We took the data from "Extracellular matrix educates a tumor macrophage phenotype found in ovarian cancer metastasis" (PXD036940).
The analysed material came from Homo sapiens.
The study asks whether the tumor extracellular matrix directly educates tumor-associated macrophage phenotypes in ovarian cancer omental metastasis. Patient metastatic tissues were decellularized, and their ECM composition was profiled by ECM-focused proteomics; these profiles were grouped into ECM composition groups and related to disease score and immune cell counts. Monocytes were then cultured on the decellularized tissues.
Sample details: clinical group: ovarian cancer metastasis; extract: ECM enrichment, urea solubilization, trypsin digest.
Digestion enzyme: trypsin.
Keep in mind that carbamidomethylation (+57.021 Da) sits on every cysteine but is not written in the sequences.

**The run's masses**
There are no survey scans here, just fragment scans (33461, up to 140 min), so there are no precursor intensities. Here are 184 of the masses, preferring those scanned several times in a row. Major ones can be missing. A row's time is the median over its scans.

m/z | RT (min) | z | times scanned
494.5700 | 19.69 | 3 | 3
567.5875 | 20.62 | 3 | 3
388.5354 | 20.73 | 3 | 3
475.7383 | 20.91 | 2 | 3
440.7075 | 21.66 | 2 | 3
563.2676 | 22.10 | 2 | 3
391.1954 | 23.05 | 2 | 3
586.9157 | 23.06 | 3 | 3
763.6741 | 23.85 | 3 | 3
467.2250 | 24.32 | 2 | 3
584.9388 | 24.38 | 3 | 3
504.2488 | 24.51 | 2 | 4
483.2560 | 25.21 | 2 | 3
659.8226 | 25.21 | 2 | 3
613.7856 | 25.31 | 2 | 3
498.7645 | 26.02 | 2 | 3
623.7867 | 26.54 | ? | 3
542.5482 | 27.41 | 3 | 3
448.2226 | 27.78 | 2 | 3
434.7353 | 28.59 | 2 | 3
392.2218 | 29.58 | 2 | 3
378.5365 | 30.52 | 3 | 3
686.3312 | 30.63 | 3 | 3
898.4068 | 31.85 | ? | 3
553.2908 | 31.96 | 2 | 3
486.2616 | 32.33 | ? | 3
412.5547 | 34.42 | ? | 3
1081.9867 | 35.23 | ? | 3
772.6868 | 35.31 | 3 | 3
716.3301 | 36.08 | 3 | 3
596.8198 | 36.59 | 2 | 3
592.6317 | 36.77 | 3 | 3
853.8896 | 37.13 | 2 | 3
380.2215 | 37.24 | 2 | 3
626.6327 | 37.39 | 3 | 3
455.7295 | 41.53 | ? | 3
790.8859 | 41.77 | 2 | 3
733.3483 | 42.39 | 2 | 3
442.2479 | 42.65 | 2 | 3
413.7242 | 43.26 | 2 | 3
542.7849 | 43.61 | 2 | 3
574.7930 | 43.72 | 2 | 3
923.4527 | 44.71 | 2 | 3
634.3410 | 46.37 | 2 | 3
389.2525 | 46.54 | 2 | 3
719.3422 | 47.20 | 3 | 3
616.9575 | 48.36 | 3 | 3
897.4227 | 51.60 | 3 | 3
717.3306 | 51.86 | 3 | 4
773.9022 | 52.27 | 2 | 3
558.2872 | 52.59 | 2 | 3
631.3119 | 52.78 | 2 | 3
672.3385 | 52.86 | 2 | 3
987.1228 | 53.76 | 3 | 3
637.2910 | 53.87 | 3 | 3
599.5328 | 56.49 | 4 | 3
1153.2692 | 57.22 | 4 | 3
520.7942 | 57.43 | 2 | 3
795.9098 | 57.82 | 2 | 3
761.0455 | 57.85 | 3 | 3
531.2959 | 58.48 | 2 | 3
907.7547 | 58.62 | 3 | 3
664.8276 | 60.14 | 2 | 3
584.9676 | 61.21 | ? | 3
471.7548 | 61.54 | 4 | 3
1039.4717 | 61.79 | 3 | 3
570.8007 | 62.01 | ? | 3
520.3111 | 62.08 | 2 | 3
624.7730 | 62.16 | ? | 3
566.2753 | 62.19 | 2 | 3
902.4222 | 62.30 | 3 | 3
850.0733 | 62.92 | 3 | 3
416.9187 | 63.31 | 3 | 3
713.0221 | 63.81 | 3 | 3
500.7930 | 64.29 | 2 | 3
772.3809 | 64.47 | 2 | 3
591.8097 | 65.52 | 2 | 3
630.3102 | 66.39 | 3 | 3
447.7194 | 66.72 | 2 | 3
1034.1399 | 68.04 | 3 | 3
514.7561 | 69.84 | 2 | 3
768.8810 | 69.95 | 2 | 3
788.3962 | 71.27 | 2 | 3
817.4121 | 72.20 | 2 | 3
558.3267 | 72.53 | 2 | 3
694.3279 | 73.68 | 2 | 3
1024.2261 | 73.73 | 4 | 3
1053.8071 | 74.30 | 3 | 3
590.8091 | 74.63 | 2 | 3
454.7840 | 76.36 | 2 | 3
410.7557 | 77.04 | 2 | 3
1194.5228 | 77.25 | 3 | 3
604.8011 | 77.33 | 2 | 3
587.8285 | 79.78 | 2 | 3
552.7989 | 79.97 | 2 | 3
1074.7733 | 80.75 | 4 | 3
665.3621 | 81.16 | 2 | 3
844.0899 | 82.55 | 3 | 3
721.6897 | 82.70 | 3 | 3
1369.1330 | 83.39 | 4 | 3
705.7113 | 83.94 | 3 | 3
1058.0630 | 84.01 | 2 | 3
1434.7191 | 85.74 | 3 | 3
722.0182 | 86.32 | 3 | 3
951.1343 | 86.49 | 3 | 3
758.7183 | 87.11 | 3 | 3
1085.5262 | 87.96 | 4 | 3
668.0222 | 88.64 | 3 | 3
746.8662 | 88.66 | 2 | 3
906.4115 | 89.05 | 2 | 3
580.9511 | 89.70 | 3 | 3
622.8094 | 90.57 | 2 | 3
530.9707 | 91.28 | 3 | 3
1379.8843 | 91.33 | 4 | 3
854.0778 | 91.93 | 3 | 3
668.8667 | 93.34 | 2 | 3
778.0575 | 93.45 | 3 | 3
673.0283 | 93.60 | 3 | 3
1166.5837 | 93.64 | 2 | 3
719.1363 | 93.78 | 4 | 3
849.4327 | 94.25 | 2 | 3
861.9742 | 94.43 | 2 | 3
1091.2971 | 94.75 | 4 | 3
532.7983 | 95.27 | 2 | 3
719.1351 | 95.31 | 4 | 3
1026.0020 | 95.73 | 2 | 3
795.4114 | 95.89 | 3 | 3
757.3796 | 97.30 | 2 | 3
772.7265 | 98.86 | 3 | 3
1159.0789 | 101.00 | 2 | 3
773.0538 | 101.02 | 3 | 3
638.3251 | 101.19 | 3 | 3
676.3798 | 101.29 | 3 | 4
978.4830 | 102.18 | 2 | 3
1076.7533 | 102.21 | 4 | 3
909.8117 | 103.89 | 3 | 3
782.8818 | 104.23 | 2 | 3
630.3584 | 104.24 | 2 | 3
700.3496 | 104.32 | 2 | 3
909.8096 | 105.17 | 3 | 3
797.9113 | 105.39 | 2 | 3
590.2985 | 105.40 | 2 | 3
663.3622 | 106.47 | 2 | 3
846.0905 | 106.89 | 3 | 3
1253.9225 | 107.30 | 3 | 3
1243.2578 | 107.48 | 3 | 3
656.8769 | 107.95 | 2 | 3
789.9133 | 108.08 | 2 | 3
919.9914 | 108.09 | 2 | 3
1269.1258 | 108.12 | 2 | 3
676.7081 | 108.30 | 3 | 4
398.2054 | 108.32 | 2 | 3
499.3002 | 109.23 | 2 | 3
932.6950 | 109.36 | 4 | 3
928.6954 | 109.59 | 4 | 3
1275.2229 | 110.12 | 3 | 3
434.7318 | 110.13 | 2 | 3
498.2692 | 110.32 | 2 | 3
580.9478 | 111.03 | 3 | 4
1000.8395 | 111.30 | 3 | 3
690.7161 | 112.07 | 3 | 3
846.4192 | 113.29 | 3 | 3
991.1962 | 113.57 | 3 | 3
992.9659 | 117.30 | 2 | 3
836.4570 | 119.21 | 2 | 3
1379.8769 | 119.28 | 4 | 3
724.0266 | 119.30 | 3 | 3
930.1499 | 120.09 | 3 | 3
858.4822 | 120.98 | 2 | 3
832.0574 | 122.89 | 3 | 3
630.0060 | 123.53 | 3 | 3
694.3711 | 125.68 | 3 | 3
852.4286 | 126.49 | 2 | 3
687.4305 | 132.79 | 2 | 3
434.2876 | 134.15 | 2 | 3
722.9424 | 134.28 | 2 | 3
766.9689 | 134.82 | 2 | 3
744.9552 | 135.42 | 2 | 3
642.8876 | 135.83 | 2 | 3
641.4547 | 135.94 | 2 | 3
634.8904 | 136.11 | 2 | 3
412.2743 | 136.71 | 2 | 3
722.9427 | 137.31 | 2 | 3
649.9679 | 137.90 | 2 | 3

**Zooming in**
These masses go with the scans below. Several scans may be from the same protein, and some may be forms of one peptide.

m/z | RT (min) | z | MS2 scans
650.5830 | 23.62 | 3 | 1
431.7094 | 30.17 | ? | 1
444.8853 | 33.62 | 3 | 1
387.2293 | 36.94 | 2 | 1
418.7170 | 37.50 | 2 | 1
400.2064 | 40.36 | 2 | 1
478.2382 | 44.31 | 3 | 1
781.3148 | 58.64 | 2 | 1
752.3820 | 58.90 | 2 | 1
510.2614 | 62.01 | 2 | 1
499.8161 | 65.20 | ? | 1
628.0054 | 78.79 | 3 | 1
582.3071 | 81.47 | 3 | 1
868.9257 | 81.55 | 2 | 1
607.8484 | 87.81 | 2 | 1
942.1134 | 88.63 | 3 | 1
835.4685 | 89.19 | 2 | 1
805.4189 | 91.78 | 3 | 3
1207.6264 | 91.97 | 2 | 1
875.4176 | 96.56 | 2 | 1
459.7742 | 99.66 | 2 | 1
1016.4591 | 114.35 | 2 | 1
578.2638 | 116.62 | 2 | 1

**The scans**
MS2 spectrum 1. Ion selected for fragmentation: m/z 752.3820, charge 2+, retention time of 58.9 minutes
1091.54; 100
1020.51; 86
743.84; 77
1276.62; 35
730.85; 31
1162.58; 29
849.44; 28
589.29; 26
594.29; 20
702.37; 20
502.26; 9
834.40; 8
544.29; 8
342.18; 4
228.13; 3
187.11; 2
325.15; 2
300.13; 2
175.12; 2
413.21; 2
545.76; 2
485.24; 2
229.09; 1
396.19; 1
Fragment ions: 175.12 (y1 +R); 502.26 (y4 +PTE); 589.29 (y5 +S); 702.37 (y6 +I); 849.44 (y7 +F); 1020.51 (y9 +GN); 1091.54 (y10 +A); 1162.58 (y11 +A); 1276.62 (y12 +N); 228.13 (b2 +IN); 342.18 (b3 +N); 413.21 (b4 +A); 485.24 (y4-NH3); 325.15 (b3-NH3); 396.19 (b4-NH3); 229.09 (NN internal); 300.13 (NNA internal)
Hits:
1. INNAAGNFISPTER (0.99)
Source protein: 2,4-dienoyl-CoA reductase [(3E)-enoyl-CoA-producing], mitochondrial (DECR1, Q16698)

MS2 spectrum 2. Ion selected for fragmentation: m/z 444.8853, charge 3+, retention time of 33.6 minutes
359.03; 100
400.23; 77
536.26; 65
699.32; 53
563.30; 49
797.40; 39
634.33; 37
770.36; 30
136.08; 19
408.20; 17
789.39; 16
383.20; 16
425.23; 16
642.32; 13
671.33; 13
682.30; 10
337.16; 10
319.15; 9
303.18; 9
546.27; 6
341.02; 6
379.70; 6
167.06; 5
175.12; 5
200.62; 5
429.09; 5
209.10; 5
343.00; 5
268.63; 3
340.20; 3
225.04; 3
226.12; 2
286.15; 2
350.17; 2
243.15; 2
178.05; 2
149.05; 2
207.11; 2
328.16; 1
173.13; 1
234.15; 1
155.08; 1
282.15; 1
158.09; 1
Fragment ions: 175.12 (y1 +R); 303.18 (y3 +GA); 400.23 (y4 +P); 200.62 (y4++); 563.30 (y5 +Y); 282.15 (y5++); 634.33 (y6 +A); 797.40 (y7 +Y); 209.10 (b2 +HA); 337.16 (b3 +Q); 408.20 (b4 +A); 536.26 (b5 +Q); 268.63 (b5++); 699.32 (b6 +Y); 350.17 (b6++); 770.36 (b7 +A); 158.09 (y1-NH3); 286.15 (y3-NH3); 383.20 (y4-NH3); 546.27 (y5-NH3); 319.15 (b3-H2O); 682.30 (b6-NH3); 671.33 (a6); 155.08 (PG internal); 226.12 (PGA internal); 328.16 (QAQ internal); 136.08 (imm. Y)
Hits:
1. HAQAQYAYPGAR (0.99)
Source protein: Nidogen-2 (NID2, Q14112)

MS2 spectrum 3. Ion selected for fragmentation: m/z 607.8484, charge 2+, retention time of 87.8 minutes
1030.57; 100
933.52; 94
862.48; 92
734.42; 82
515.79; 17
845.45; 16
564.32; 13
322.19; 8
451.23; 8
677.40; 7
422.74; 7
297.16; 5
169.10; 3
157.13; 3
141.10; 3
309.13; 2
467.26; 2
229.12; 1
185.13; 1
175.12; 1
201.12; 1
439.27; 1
Fragment ions: 175.12 (y1 +R); 322.19 (y2 +F); 451.23 (y3 +E); 564.32 (y4 +I); 677.40 (y5 +L); 734.42 (y6 +G); 862.48 (y7 +Q); 933.52 (y8 +A); 467.26 (y8++); 1030.57 (y9 +P); 515.79 (y9++); 185.13 (b2 +AL); 845.45 (y7-NH3); 422.74 (y7-H2O++); 157.13 (a2); 141.10 (PA-CO internal); 169.10 (PA internal); 297.16 (PAQ internal)
Hits:
1. ALPAQGLIEFR (0.99)
Source protein: Transcriptional activator protein Pur-alpha (PURA, Q00577) (or a close relative)

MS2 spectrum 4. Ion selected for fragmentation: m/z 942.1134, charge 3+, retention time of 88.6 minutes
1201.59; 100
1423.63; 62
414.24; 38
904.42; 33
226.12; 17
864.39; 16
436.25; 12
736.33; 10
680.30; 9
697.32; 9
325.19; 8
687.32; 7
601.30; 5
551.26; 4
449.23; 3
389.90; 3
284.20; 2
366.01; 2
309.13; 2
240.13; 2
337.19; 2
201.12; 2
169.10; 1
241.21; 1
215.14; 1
Fragment ions: 904.42 (y7); 1201.59 (y10 +PSL); 601.30 (y10++); 284.20 (b3 +GIL); 1423.63 (b13); 687.32 (y5-NH3); 201.12 (TV internal); 215.14 (LT internal)
Hits:
1. GILTVAEHDDQEDISPSLAEQQWDK (0.60)
Source protein: Glycerol-3-phosphate acyltransferase 1, mitochondrial (GPAM, Q9HCL2), if the peptide is right

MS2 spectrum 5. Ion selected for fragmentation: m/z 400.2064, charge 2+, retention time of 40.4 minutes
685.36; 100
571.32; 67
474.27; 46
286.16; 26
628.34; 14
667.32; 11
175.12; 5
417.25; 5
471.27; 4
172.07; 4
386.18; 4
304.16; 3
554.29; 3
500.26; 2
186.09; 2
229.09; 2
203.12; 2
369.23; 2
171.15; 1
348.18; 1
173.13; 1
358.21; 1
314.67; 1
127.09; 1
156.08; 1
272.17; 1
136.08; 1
Fragment ions: 175.12 (y1 +R); 272.17 (y2 +P); 571.32 (y5 +DIA); 286.16 (y5++); 685.36 (y6 +N); 229.09 (b2 +NN); 554.29 (y5-NH3)
Hits:
1. NNDIAPR (0.80)
Source protein: Collagen alpha-1(VI) chain (COL6A1, P12109), if the peptide is right

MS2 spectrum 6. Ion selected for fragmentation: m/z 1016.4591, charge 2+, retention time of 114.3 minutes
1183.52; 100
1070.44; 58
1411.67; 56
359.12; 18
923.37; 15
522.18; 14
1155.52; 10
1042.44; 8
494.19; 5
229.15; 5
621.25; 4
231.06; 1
Fragment ions: 229.15 (y2 +PL); 1411.67 (y12); 231.06 (b2 +DD); 359.12 (b3 +Q); 522.18 (b4 +Y); 621.25 (b5 +V); 494.19 (a4)
Hits:
1. DDQYVPQCDDLGHFIPL (0.90)
Source protein: Nidogen-2 (NID2, Q14112)

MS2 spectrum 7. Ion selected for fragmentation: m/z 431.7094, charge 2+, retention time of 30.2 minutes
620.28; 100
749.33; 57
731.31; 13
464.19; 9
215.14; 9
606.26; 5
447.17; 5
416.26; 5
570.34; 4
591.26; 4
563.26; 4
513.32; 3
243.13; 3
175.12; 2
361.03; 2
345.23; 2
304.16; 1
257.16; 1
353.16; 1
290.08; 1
Fragment ions: 175.12 (y1 +R); 304.16 (y2 +E); 464.19 (y3 +C); 563.26 (y4 +V); 620.28 (y5 +G); 749.33 (y6 +E); 243.13 (b2 +LE); 447.17 (y3-NH3); 731.31 (y6-H2O); 215.14 (a2); 290.08 (CE internal)
Hits:
1. LEGVCER (0.99)
Source protein: EMILIN-1 (EMILIN1, Q9Y6C2)

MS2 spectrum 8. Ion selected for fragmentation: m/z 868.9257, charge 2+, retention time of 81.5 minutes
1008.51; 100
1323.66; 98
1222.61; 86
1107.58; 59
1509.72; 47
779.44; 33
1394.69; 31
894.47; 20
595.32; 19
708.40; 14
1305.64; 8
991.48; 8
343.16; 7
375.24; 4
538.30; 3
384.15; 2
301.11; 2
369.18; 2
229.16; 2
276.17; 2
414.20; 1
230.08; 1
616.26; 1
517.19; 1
Fragment ions: 276.17 (y2 +TR); 375.24 (y3 +V); 538.30 (y4 +Y); 595.32 (y5 +G); 708.40 (y6 +L); 779.44 (y7 +A); 894.47 (y8 +D); 1008.51 (y9 +N); 1107.58 (y10 +V); 1222.61 (y11 +D); 1323.66 (y12 +T); 1394.69 (y13 +A); 1509.72 (y14 +D); 343.16 (b3 +IND); 414.20 (b4 +A); 991.48 (y9-NH3); 1305.64 (y12-H2O); 230.08 (ND internal); 301.11 (NDA internal)
Hits:
1. INDATDVNDALGYVTR (0.99)
Source protein: Collagen alpha-1(VI) chain (COL6A1, P12109)

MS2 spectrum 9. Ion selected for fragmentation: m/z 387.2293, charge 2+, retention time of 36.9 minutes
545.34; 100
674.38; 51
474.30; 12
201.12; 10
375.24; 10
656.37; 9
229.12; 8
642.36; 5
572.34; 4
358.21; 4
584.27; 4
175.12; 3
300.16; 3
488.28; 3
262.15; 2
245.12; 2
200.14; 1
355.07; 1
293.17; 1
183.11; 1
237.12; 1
Fragment ions: 175.12 (y1 +R); 262.15 (y2 +S); 375.24 (y3 +L); 474.30 (y4 +V); 545.34 (y5 +A); 674.38 (y6 +E); 229.12 (b2 +VE); 300.16 (b3 +A); 245.12 (y2-NH3); 358.21 (y3-NH3); 656.37 (y6-H2O); 201.12 (a2)
Hits:
1. VEAVLSR (0.99)
Source protein: EMILIN-1 (EMILIN1, Q9Y6C2)

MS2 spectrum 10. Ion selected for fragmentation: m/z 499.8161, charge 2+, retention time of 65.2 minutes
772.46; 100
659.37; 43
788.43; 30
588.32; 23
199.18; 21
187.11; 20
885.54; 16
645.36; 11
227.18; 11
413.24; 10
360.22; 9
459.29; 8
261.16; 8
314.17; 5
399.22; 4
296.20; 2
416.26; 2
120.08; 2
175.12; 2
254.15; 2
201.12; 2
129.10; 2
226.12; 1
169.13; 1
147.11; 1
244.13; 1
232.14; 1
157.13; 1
Fragment ions: 147.11 (y1 +K); 261.16 (y2 +N); 360.22 (y3 +V); 459.29 (y4 +V); 659.37 (y6 +AE); 772.46 (y7 +I); 885.54 (y8 +I); 227.18 (b2 +II); 129.10 (y1-H2O); 244.13 (y2-NH3); 199.18 (a2); 314.17 (IAE internal); 399.22 (AEVV internal); 413.24 (IAEV internal)
Hits:
1. IIIAEVVNK (0.99)
Source protein: Unconventional myosin-Ib (MYO1B, O43795)

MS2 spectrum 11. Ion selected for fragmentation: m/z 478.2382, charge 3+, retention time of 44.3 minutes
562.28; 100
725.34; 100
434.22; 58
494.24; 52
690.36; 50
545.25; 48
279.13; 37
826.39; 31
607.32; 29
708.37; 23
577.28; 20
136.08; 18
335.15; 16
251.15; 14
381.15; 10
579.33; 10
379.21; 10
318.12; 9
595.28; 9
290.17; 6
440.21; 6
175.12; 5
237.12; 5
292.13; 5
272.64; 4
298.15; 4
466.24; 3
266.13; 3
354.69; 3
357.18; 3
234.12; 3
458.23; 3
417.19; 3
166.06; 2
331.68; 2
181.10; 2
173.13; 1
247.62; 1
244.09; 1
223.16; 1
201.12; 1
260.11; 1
Fragment ions: 175.12 (y1 +R); 335.15 (y2 +C); 434.22 (y3 +V); 562.28 (y4 +Q); 725.34 (y5 +Y); 826.39 (y6 +T); 251.15 (b2 +IH); 379.21 (b3 +Q); 494.24 (b4 +N(deam)); 247.62 (b4++); 607.32 (b5 +I); 708.37 (b6 +T); 354.69 (b6++); 318.12 (y2-NH3); 417.19 (y3-NH3); 545.25 (y4-NH3); 690.36 (b6-H2O); 223.16 (a2); 466.24 (a4); 579.33 (a5); 244.09 (QN(deam) internal); 260.11 (VC internal); 266.13 (HQ internal); 292.13 (YQ internal); 357.18 (QN(deam)I internal); 381.15 (HQN(deam) internal); 458.23 (QN(deam)IT internal); 136.08 (imm. Y)
Hits:
1. IHQN(deam)ITYQVCR (0.98)
Source protein: Nidogen-2 (NID2, Q14112)

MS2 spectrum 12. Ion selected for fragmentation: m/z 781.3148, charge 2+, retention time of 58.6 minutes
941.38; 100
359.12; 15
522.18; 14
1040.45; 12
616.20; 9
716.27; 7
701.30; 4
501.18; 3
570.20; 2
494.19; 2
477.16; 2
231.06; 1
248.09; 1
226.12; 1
Against scan 6, this peptide measures about 470.29 Da lighter. Shared peaks include that scan's b2, b3 and b4. Moved by the same mass: scan 6's y12 to 941.38 (y8 here).
Fragment ions: 716.27 (y6); 941.38 (y8 +PQ); 1040.45 (y9 +V); 231.06 (b2 +DD); 359.12 (b3 +Q); 522.18 (b4 +Y); 494.19 (a4); 226.12 (PQ internal); 501.18 (PQCD internal); 616.20 (PQCDD internal)
Hits:
1. DDQYVPQCDDLGH (0.90)
Source protein: Nidogen-2 (NID2, Q14112)

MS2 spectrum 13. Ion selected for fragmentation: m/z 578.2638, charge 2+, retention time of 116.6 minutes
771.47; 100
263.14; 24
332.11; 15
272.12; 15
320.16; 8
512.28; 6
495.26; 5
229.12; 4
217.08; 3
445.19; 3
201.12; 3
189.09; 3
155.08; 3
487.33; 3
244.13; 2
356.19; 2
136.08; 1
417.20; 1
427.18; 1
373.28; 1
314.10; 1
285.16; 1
Fragment ions: 263.14 (y2 +PF); 320.16 (y3 +G); 217.08 (b2 +SE); 332.11 (b3 +D); 445.19 (b4 +L); 314.10 (b3-H2O); 427.18 (b4-H2O); 189.09 (a2); 417.20 (a4); 136.08 (imm. Y)
Hits:
1. SEDLLDYGPF (0.99)
Source protein: Dolichyl-diphosphooligosaccharide--protein glycosyltransferase subunit 1 (RPN1, P04843)

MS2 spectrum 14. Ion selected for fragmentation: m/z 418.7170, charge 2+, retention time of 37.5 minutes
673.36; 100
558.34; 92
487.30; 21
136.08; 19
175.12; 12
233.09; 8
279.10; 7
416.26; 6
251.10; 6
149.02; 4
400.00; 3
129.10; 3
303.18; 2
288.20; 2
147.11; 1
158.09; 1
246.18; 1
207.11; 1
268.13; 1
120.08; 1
Fragment ions: 175.12 (y1 +R); 288.20 (y2 +L); 416.26 (y3 +Q); 487.30 (y4 +A); 558.34 (y5 +A); 673.36 (y6 +D); 279.10 (b2 +YD); 158.09 (y1-NH3); 251.10 (a2); 136.08 (imm. Y)
Hits:
1. YDAAQLR (0.99)
Source protein: von Willebrand factor (VWF, P04275)

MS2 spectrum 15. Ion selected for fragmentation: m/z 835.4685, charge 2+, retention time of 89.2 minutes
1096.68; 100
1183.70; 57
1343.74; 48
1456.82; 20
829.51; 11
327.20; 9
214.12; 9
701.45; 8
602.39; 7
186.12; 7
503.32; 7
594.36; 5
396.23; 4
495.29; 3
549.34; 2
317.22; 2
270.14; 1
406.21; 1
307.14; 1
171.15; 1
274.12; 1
Fragment ions: 317.22 (y3 +GIK); 503.32 (y5 +SV); 602.39 (y6 +V); 701.45 (y7 +V); 829.51 (y8 +Q); 1096.68 (y11 +PGI); 1183.70 (y12 +S); 1343.74 (y13 +C); 1456.82 (y14 +L); 214.12 (b2 +NV); 327.20 (b3 +L); 186.12 (a2); 274.12 (LC internal); 396.23 (PGIQ internal); 495.29 (PGIQV internal)
Hits:
1. NVLCSPGIQVVSVGIK (0.99)
Source protein: Collagen alpha-1(VI) chain (COL6A1, P12109)

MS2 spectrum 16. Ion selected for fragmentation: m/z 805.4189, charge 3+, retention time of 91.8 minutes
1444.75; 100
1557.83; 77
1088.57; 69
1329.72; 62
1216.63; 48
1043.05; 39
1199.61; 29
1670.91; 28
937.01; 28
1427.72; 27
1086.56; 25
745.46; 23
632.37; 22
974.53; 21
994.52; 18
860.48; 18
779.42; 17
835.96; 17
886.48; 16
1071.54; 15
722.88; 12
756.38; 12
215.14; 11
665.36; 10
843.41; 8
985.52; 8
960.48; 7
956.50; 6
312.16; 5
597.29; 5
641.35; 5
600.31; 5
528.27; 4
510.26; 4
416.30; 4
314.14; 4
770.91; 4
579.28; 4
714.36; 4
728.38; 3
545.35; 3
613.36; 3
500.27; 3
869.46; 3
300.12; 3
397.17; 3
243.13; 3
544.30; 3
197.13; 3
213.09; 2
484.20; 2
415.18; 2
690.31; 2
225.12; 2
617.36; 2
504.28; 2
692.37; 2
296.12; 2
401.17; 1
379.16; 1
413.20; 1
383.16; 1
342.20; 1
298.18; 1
Fragment ions: 416.30 (y3 +LRK); 632.37 (y5 +SE); 745.46 (y6 +I); 860.48 (y7 +D); 974.53 (y8 +N); 1088.57 (y9 +N); 1216.63 (y10 +Q); 1329.72 (y11 +L); 665.36 (y11++); 1444.75 (y12 +D); 722.88 (y12++); 1557.83 (y13 +L); 779.42 (y13++); 1670.91 (y14 +L); 835.96 (y14++); 886.48 (y15++ +T); 937.01 (y16++ +T); 994.52 (y17++ +D); 1043.05 (y18++ +P); 1086.56 (y19++ +S); 243.13 (b2 +EI); 1071.54 (y9-NH3); 1199.61 (y10-NH3); 600.31 (y10-NH3++); 1427.72 (y12-NH3); 714.36 (y12-NH3++); 770.91 (y13-NH3++); 985.52 (y17-H2O++); 225.12 (b2-H2O); 312.16 (b3-H2O); 215.14 (a2); 213.09 (PD internal); 296.12 (PDT-H2O internal); 298.18 (ISP internal); 300.12 (SPD internal); 314.14 (PDT internal); 342.20 (LLD internal); 401.17 (SPDT internal); 413.20 (ISPD internal); 415.18 (PDTT internal); 528.27 (PDTTL internal); 641.35 (PDTTLL internal)
Hits:
1. EISPDTTLLDLQNNDISELRK (0.99)
Source protein: Biglycan (BGN, P21810)

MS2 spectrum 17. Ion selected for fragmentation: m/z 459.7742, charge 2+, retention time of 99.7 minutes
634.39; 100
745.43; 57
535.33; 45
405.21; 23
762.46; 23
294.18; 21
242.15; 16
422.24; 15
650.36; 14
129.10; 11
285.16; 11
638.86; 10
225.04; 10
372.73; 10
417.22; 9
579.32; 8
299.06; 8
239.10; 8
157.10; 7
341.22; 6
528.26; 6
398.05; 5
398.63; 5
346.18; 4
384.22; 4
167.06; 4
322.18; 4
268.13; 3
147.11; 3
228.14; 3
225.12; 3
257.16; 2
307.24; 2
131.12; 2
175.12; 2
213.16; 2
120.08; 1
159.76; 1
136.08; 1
Fragment ions: 147.11 (y1 +K); 294.18 (y2 +F); 422.24 (y3 +Q); 535.33 (y4 +I); 634.39 (y5 +V); 762.46 (y6 +Q); 157.10 (b1 +(carb)-L); 285.16 (b2 +Q); 384.22 (b3 +V); 405.21 (y3-NH3); 745.43 (y6-NH3); 268.13 (b2-NH3); 129.10 (a1); 257.16 (a2); 213.16 (VI internal); 228.14 (QV internal); 242.15 (IQ internal); 341.22 (QVI internal); 120.08 (imm. F)
Hits:
1. (carb)-LQVIQFK (0.90)
Source protein: Short-chain specific acyl-CoA dehydrogenase, mitochondrial (ACADS, P16219)

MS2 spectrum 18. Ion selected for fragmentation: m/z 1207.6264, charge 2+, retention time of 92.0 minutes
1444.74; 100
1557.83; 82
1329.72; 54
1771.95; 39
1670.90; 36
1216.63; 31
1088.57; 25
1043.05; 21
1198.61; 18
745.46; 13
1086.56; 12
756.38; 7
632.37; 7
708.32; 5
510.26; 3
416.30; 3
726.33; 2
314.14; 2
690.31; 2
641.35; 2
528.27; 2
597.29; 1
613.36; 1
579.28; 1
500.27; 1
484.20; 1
Same neutral mass as scan 16, at another charge and at about the same time. Shared peaks include that scan's y9, y10, y11, y12, y13, y14, y18++ and y19++.
Fragment ions: 416.30 (y3 +LRK); 632.37 (y5 +SE); 745.46 (y6 +I); 1088.57 (y9 +NND); 1216.63 (y10 +Q); 1329.72 (y11 +L); 1444.74 (y12 +D); 1557.83 (y13 +L); 1670.90 (y14 +L); 1771.95 (y15 +T); 1043.05 (y18++ +PDT); 1086.56 (y19++ +S); 1198.61 (b11); 726.33 (b7-H2O); 314.14 (PDT internal); 528.27 (PDTTL internal); 641.35 (PDTTLL internal)
Hits:
1. EISPDTTLLDLQNNDISELRK (0.95)
Source protein: Biglycan (BGN, P21810)

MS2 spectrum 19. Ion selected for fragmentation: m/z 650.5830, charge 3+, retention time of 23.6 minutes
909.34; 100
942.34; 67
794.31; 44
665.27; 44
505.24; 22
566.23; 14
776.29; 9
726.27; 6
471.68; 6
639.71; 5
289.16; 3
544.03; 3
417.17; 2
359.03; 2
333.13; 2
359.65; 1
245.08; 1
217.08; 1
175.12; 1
Fragment ions: 175.12 (y1 +R); 289.16 (y2 +N); 505.24 (y4 +SE); 665.27 (y5 +C); 794.31 (y6 +E); 909.34 (y7 +D); 566.23 (b6); 726.27 (b7 +C); 942.34 (b9 +TD); 471.68 (b9++); 776.29 (y6-H2O); 217.08 (TD internal); 245.08 (DE internal)
Hits:
1. AGDGHQCTDVDECSENR (0.99)
Source protein: Nidogen-2 (NID2, Q14112)

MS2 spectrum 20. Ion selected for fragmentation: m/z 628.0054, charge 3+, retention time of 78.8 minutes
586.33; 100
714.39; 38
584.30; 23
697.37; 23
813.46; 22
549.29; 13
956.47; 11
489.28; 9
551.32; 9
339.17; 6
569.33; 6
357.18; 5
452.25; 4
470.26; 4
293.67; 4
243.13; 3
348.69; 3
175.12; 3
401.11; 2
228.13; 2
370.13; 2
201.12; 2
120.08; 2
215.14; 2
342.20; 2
Fragment ions: no assignments
Hits: unassigned

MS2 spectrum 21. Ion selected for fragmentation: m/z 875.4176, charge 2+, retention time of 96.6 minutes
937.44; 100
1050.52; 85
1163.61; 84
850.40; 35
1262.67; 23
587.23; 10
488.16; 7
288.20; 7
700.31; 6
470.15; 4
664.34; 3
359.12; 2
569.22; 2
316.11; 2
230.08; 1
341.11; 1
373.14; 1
Fragment ions: 288.20 (y2 +LR); 664.34 (y5 +FND); 850.40 (y7 +GE); 937.44 (y8 +S); 1050.52 (y9 +I); 1163.61 (y10 +L); 1262.67 (y11 +V); 230.08 (b3 +DGG); 359.12 (b4 +E); 488.16 (b5 +E); 587.23 (b6 +V); 700.31 (b7 +L); 341.11 (b4-H2O); 470.15 (b5-H2O); 569.22 (b6-H2O); 316.11 (GEE internal); 373.14 (GGEE internal)
Hits:
1. DGGEEVLISGEFNDLR (0.99)
Source protein: 2,4-dienoyl-CoA reductase [(3E)-enoyl-CoA-producing], mitochondrial (DECR1, Q16698)

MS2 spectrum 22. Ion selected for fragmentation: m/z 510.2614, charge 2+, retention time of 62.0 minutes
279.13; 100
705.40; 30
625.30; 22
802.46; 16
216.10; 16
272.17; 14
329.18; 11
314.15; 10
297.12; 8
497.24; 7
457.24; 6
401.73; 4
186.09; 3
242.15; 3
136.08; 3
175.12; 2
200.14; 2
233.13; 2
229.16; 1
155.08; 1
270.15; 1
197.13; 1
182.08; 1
Fragment ions: 182.08 (y1 +Y); 279.13 (y2 +P); 216.10 (b2 +TN); 329.18 (b3 +I); 457.24 (b4 +Q); 497.24 (b5-NH3); 625.30 (b6-NH3); 186.09 (QG internal); 197.13 (VP internal); 242.15 (IQ internal); 314.15 (QGQ internal); 136.08 (imm. Y)
Hits:
1. TNIQGQVPY (0.99)
Source protein: Nidogen-2 (NID2, Q14112)

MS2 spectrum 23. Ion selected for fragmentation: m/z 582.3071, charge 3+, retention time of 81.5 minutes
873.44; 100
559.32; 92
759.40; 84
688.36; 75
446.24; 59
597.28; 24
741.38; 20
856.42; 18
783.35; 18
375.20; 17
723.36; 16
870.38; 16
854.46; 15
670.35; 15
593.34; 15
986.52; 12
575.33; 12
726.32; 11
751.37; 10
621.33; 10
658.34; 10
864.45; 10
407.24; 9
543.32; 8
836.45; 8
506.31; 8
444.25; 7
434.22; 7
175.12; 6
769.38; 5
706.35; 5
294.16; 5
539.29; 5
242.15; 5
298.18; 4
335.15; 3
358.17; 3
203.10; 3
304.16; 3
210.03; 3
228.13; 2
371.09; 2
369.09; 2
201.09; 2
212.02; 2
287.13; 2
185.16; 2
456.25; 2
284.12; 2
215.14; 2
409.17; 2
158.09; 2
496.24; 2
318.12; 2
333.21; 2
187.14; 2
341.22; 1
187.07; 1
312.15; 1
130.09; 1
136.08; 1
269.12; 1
Fragment ions: 175.12 (y1 +R); 304.16 (y2 +E); 375.20 (y3 +A); 446.24 (y4 +A); 559.32 (y5 +L); 688.36 (y6 +E); 873.44 (y8 +NA); 203.10 (b2 +TT); 543.32 (b5 +LQV); 658.34 (b6 +D); 986.52 (b9 +TLN); 158.09 (y1-NH3); 287.13 (y2-NH3); 358.17 (y3-NH3); 670.35 (y6-H2O); 856.42 (y8-NH3); 298.18 (b3-H2O); 741.38 (b7-H2O); 854.46 (b8-H2O); 187.14 (TL-CO internal); 201.09 (AE internal); 215.14 (TL internal); 228.13 (QV internal); 242.15 (LQ internal); 341.22 (LQV internal); 456.25 (LQVD internal)
Hits:
1. TTLQVDTLNAELAAER (0.99)
Source protein: Myosin-10 (MYH10, P35580)

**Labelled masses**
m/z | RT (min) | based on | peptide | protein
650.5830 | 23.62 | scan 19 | AGDGHQCTDVDECSENR | NID2
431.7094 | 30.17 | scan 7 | LEGVCER | EMILIN1
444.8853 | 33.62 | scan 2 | HAQAQYAYPGAR | NID2
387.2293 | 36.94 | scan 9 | VEAVLSR | EMILIN1
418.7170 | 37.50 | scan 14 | YDAAQLR | VWF
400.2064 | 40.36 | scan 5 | NNDIAPR (uncertain) | COL6A1, if the peptide is right
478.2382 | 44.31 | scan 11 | IHQN(deam)ITYQVCR | NID2
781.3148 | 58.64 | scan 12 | DDQYVPQCDDLGH | NID2
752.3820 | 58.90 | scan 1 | INNAAGNFISPTER | DECR1
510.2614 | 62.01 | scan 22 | TNIQGQVPY | NID2
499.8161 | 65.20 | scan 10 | IIIAEVVNK | MYO1B
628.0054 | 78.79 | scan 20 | unknown | -
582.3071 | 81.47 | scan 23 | TTLQVDTLNAELAAER | MYH10
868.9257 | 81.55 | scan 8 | INDATDVNDALGYVTR | COL6A1
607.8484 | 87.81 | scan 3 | ALPAQGLIEFR | PURA (or a close relative)
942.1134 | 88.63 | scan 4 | GILTVAEHDDQEDISPSLAEQQWDK (uncertain) | GPAM, if the peptide is right
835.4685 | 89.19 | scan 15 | NVLCSPGIQVVSVGIK | COL6A1
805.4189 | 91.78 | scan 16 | EISPDTTLLDLQNNDISELRK | BGN
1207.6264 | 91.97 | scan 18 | EISPDTTLLDLQNNDISELRK | BGN
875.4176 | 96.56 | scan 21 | DGGEEVLISGEFNDLR | DECR1
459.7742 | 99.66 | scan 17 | (carb)-LQVIQFK | ACADS
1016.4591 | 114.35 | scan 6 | DDQYVPQCDDLGHFIPL | NID2
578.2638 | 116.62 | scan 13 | SEDLLDYGPF | RPN1

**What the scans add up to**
- Scans 1 and 21: 2 peptides of 2,4-dienoyl-CoA reductase [(3E)-enoyl-CoA-producing], mitochondrial (DECR1, Q16698). These scans cover residues 142-155 and 300-315 of its 335 residues.
- Scans 2, 6, 11, 12, 19 and 22: 6 peptides of Nidogen-2 (NID2, Q14112). These scans cover residues 646-654, 700-710, 884-900, 946-957 and 1036-1052 of its 1375 residues.
- Scans 7 and 9: 2 peptides of EMILIN-1 (EMILIN1, Q9Y6C2). These scans cover residues 730-736 and 929-935 of its 1016 residues.
- Scans 8 and 15: 2 peptides of Collagen alpha-1(VI) chain (COL6A1, P12109). These scans cover residues 742-757 and 910-925 of its 1028 residues. Scan 5 may belong here too.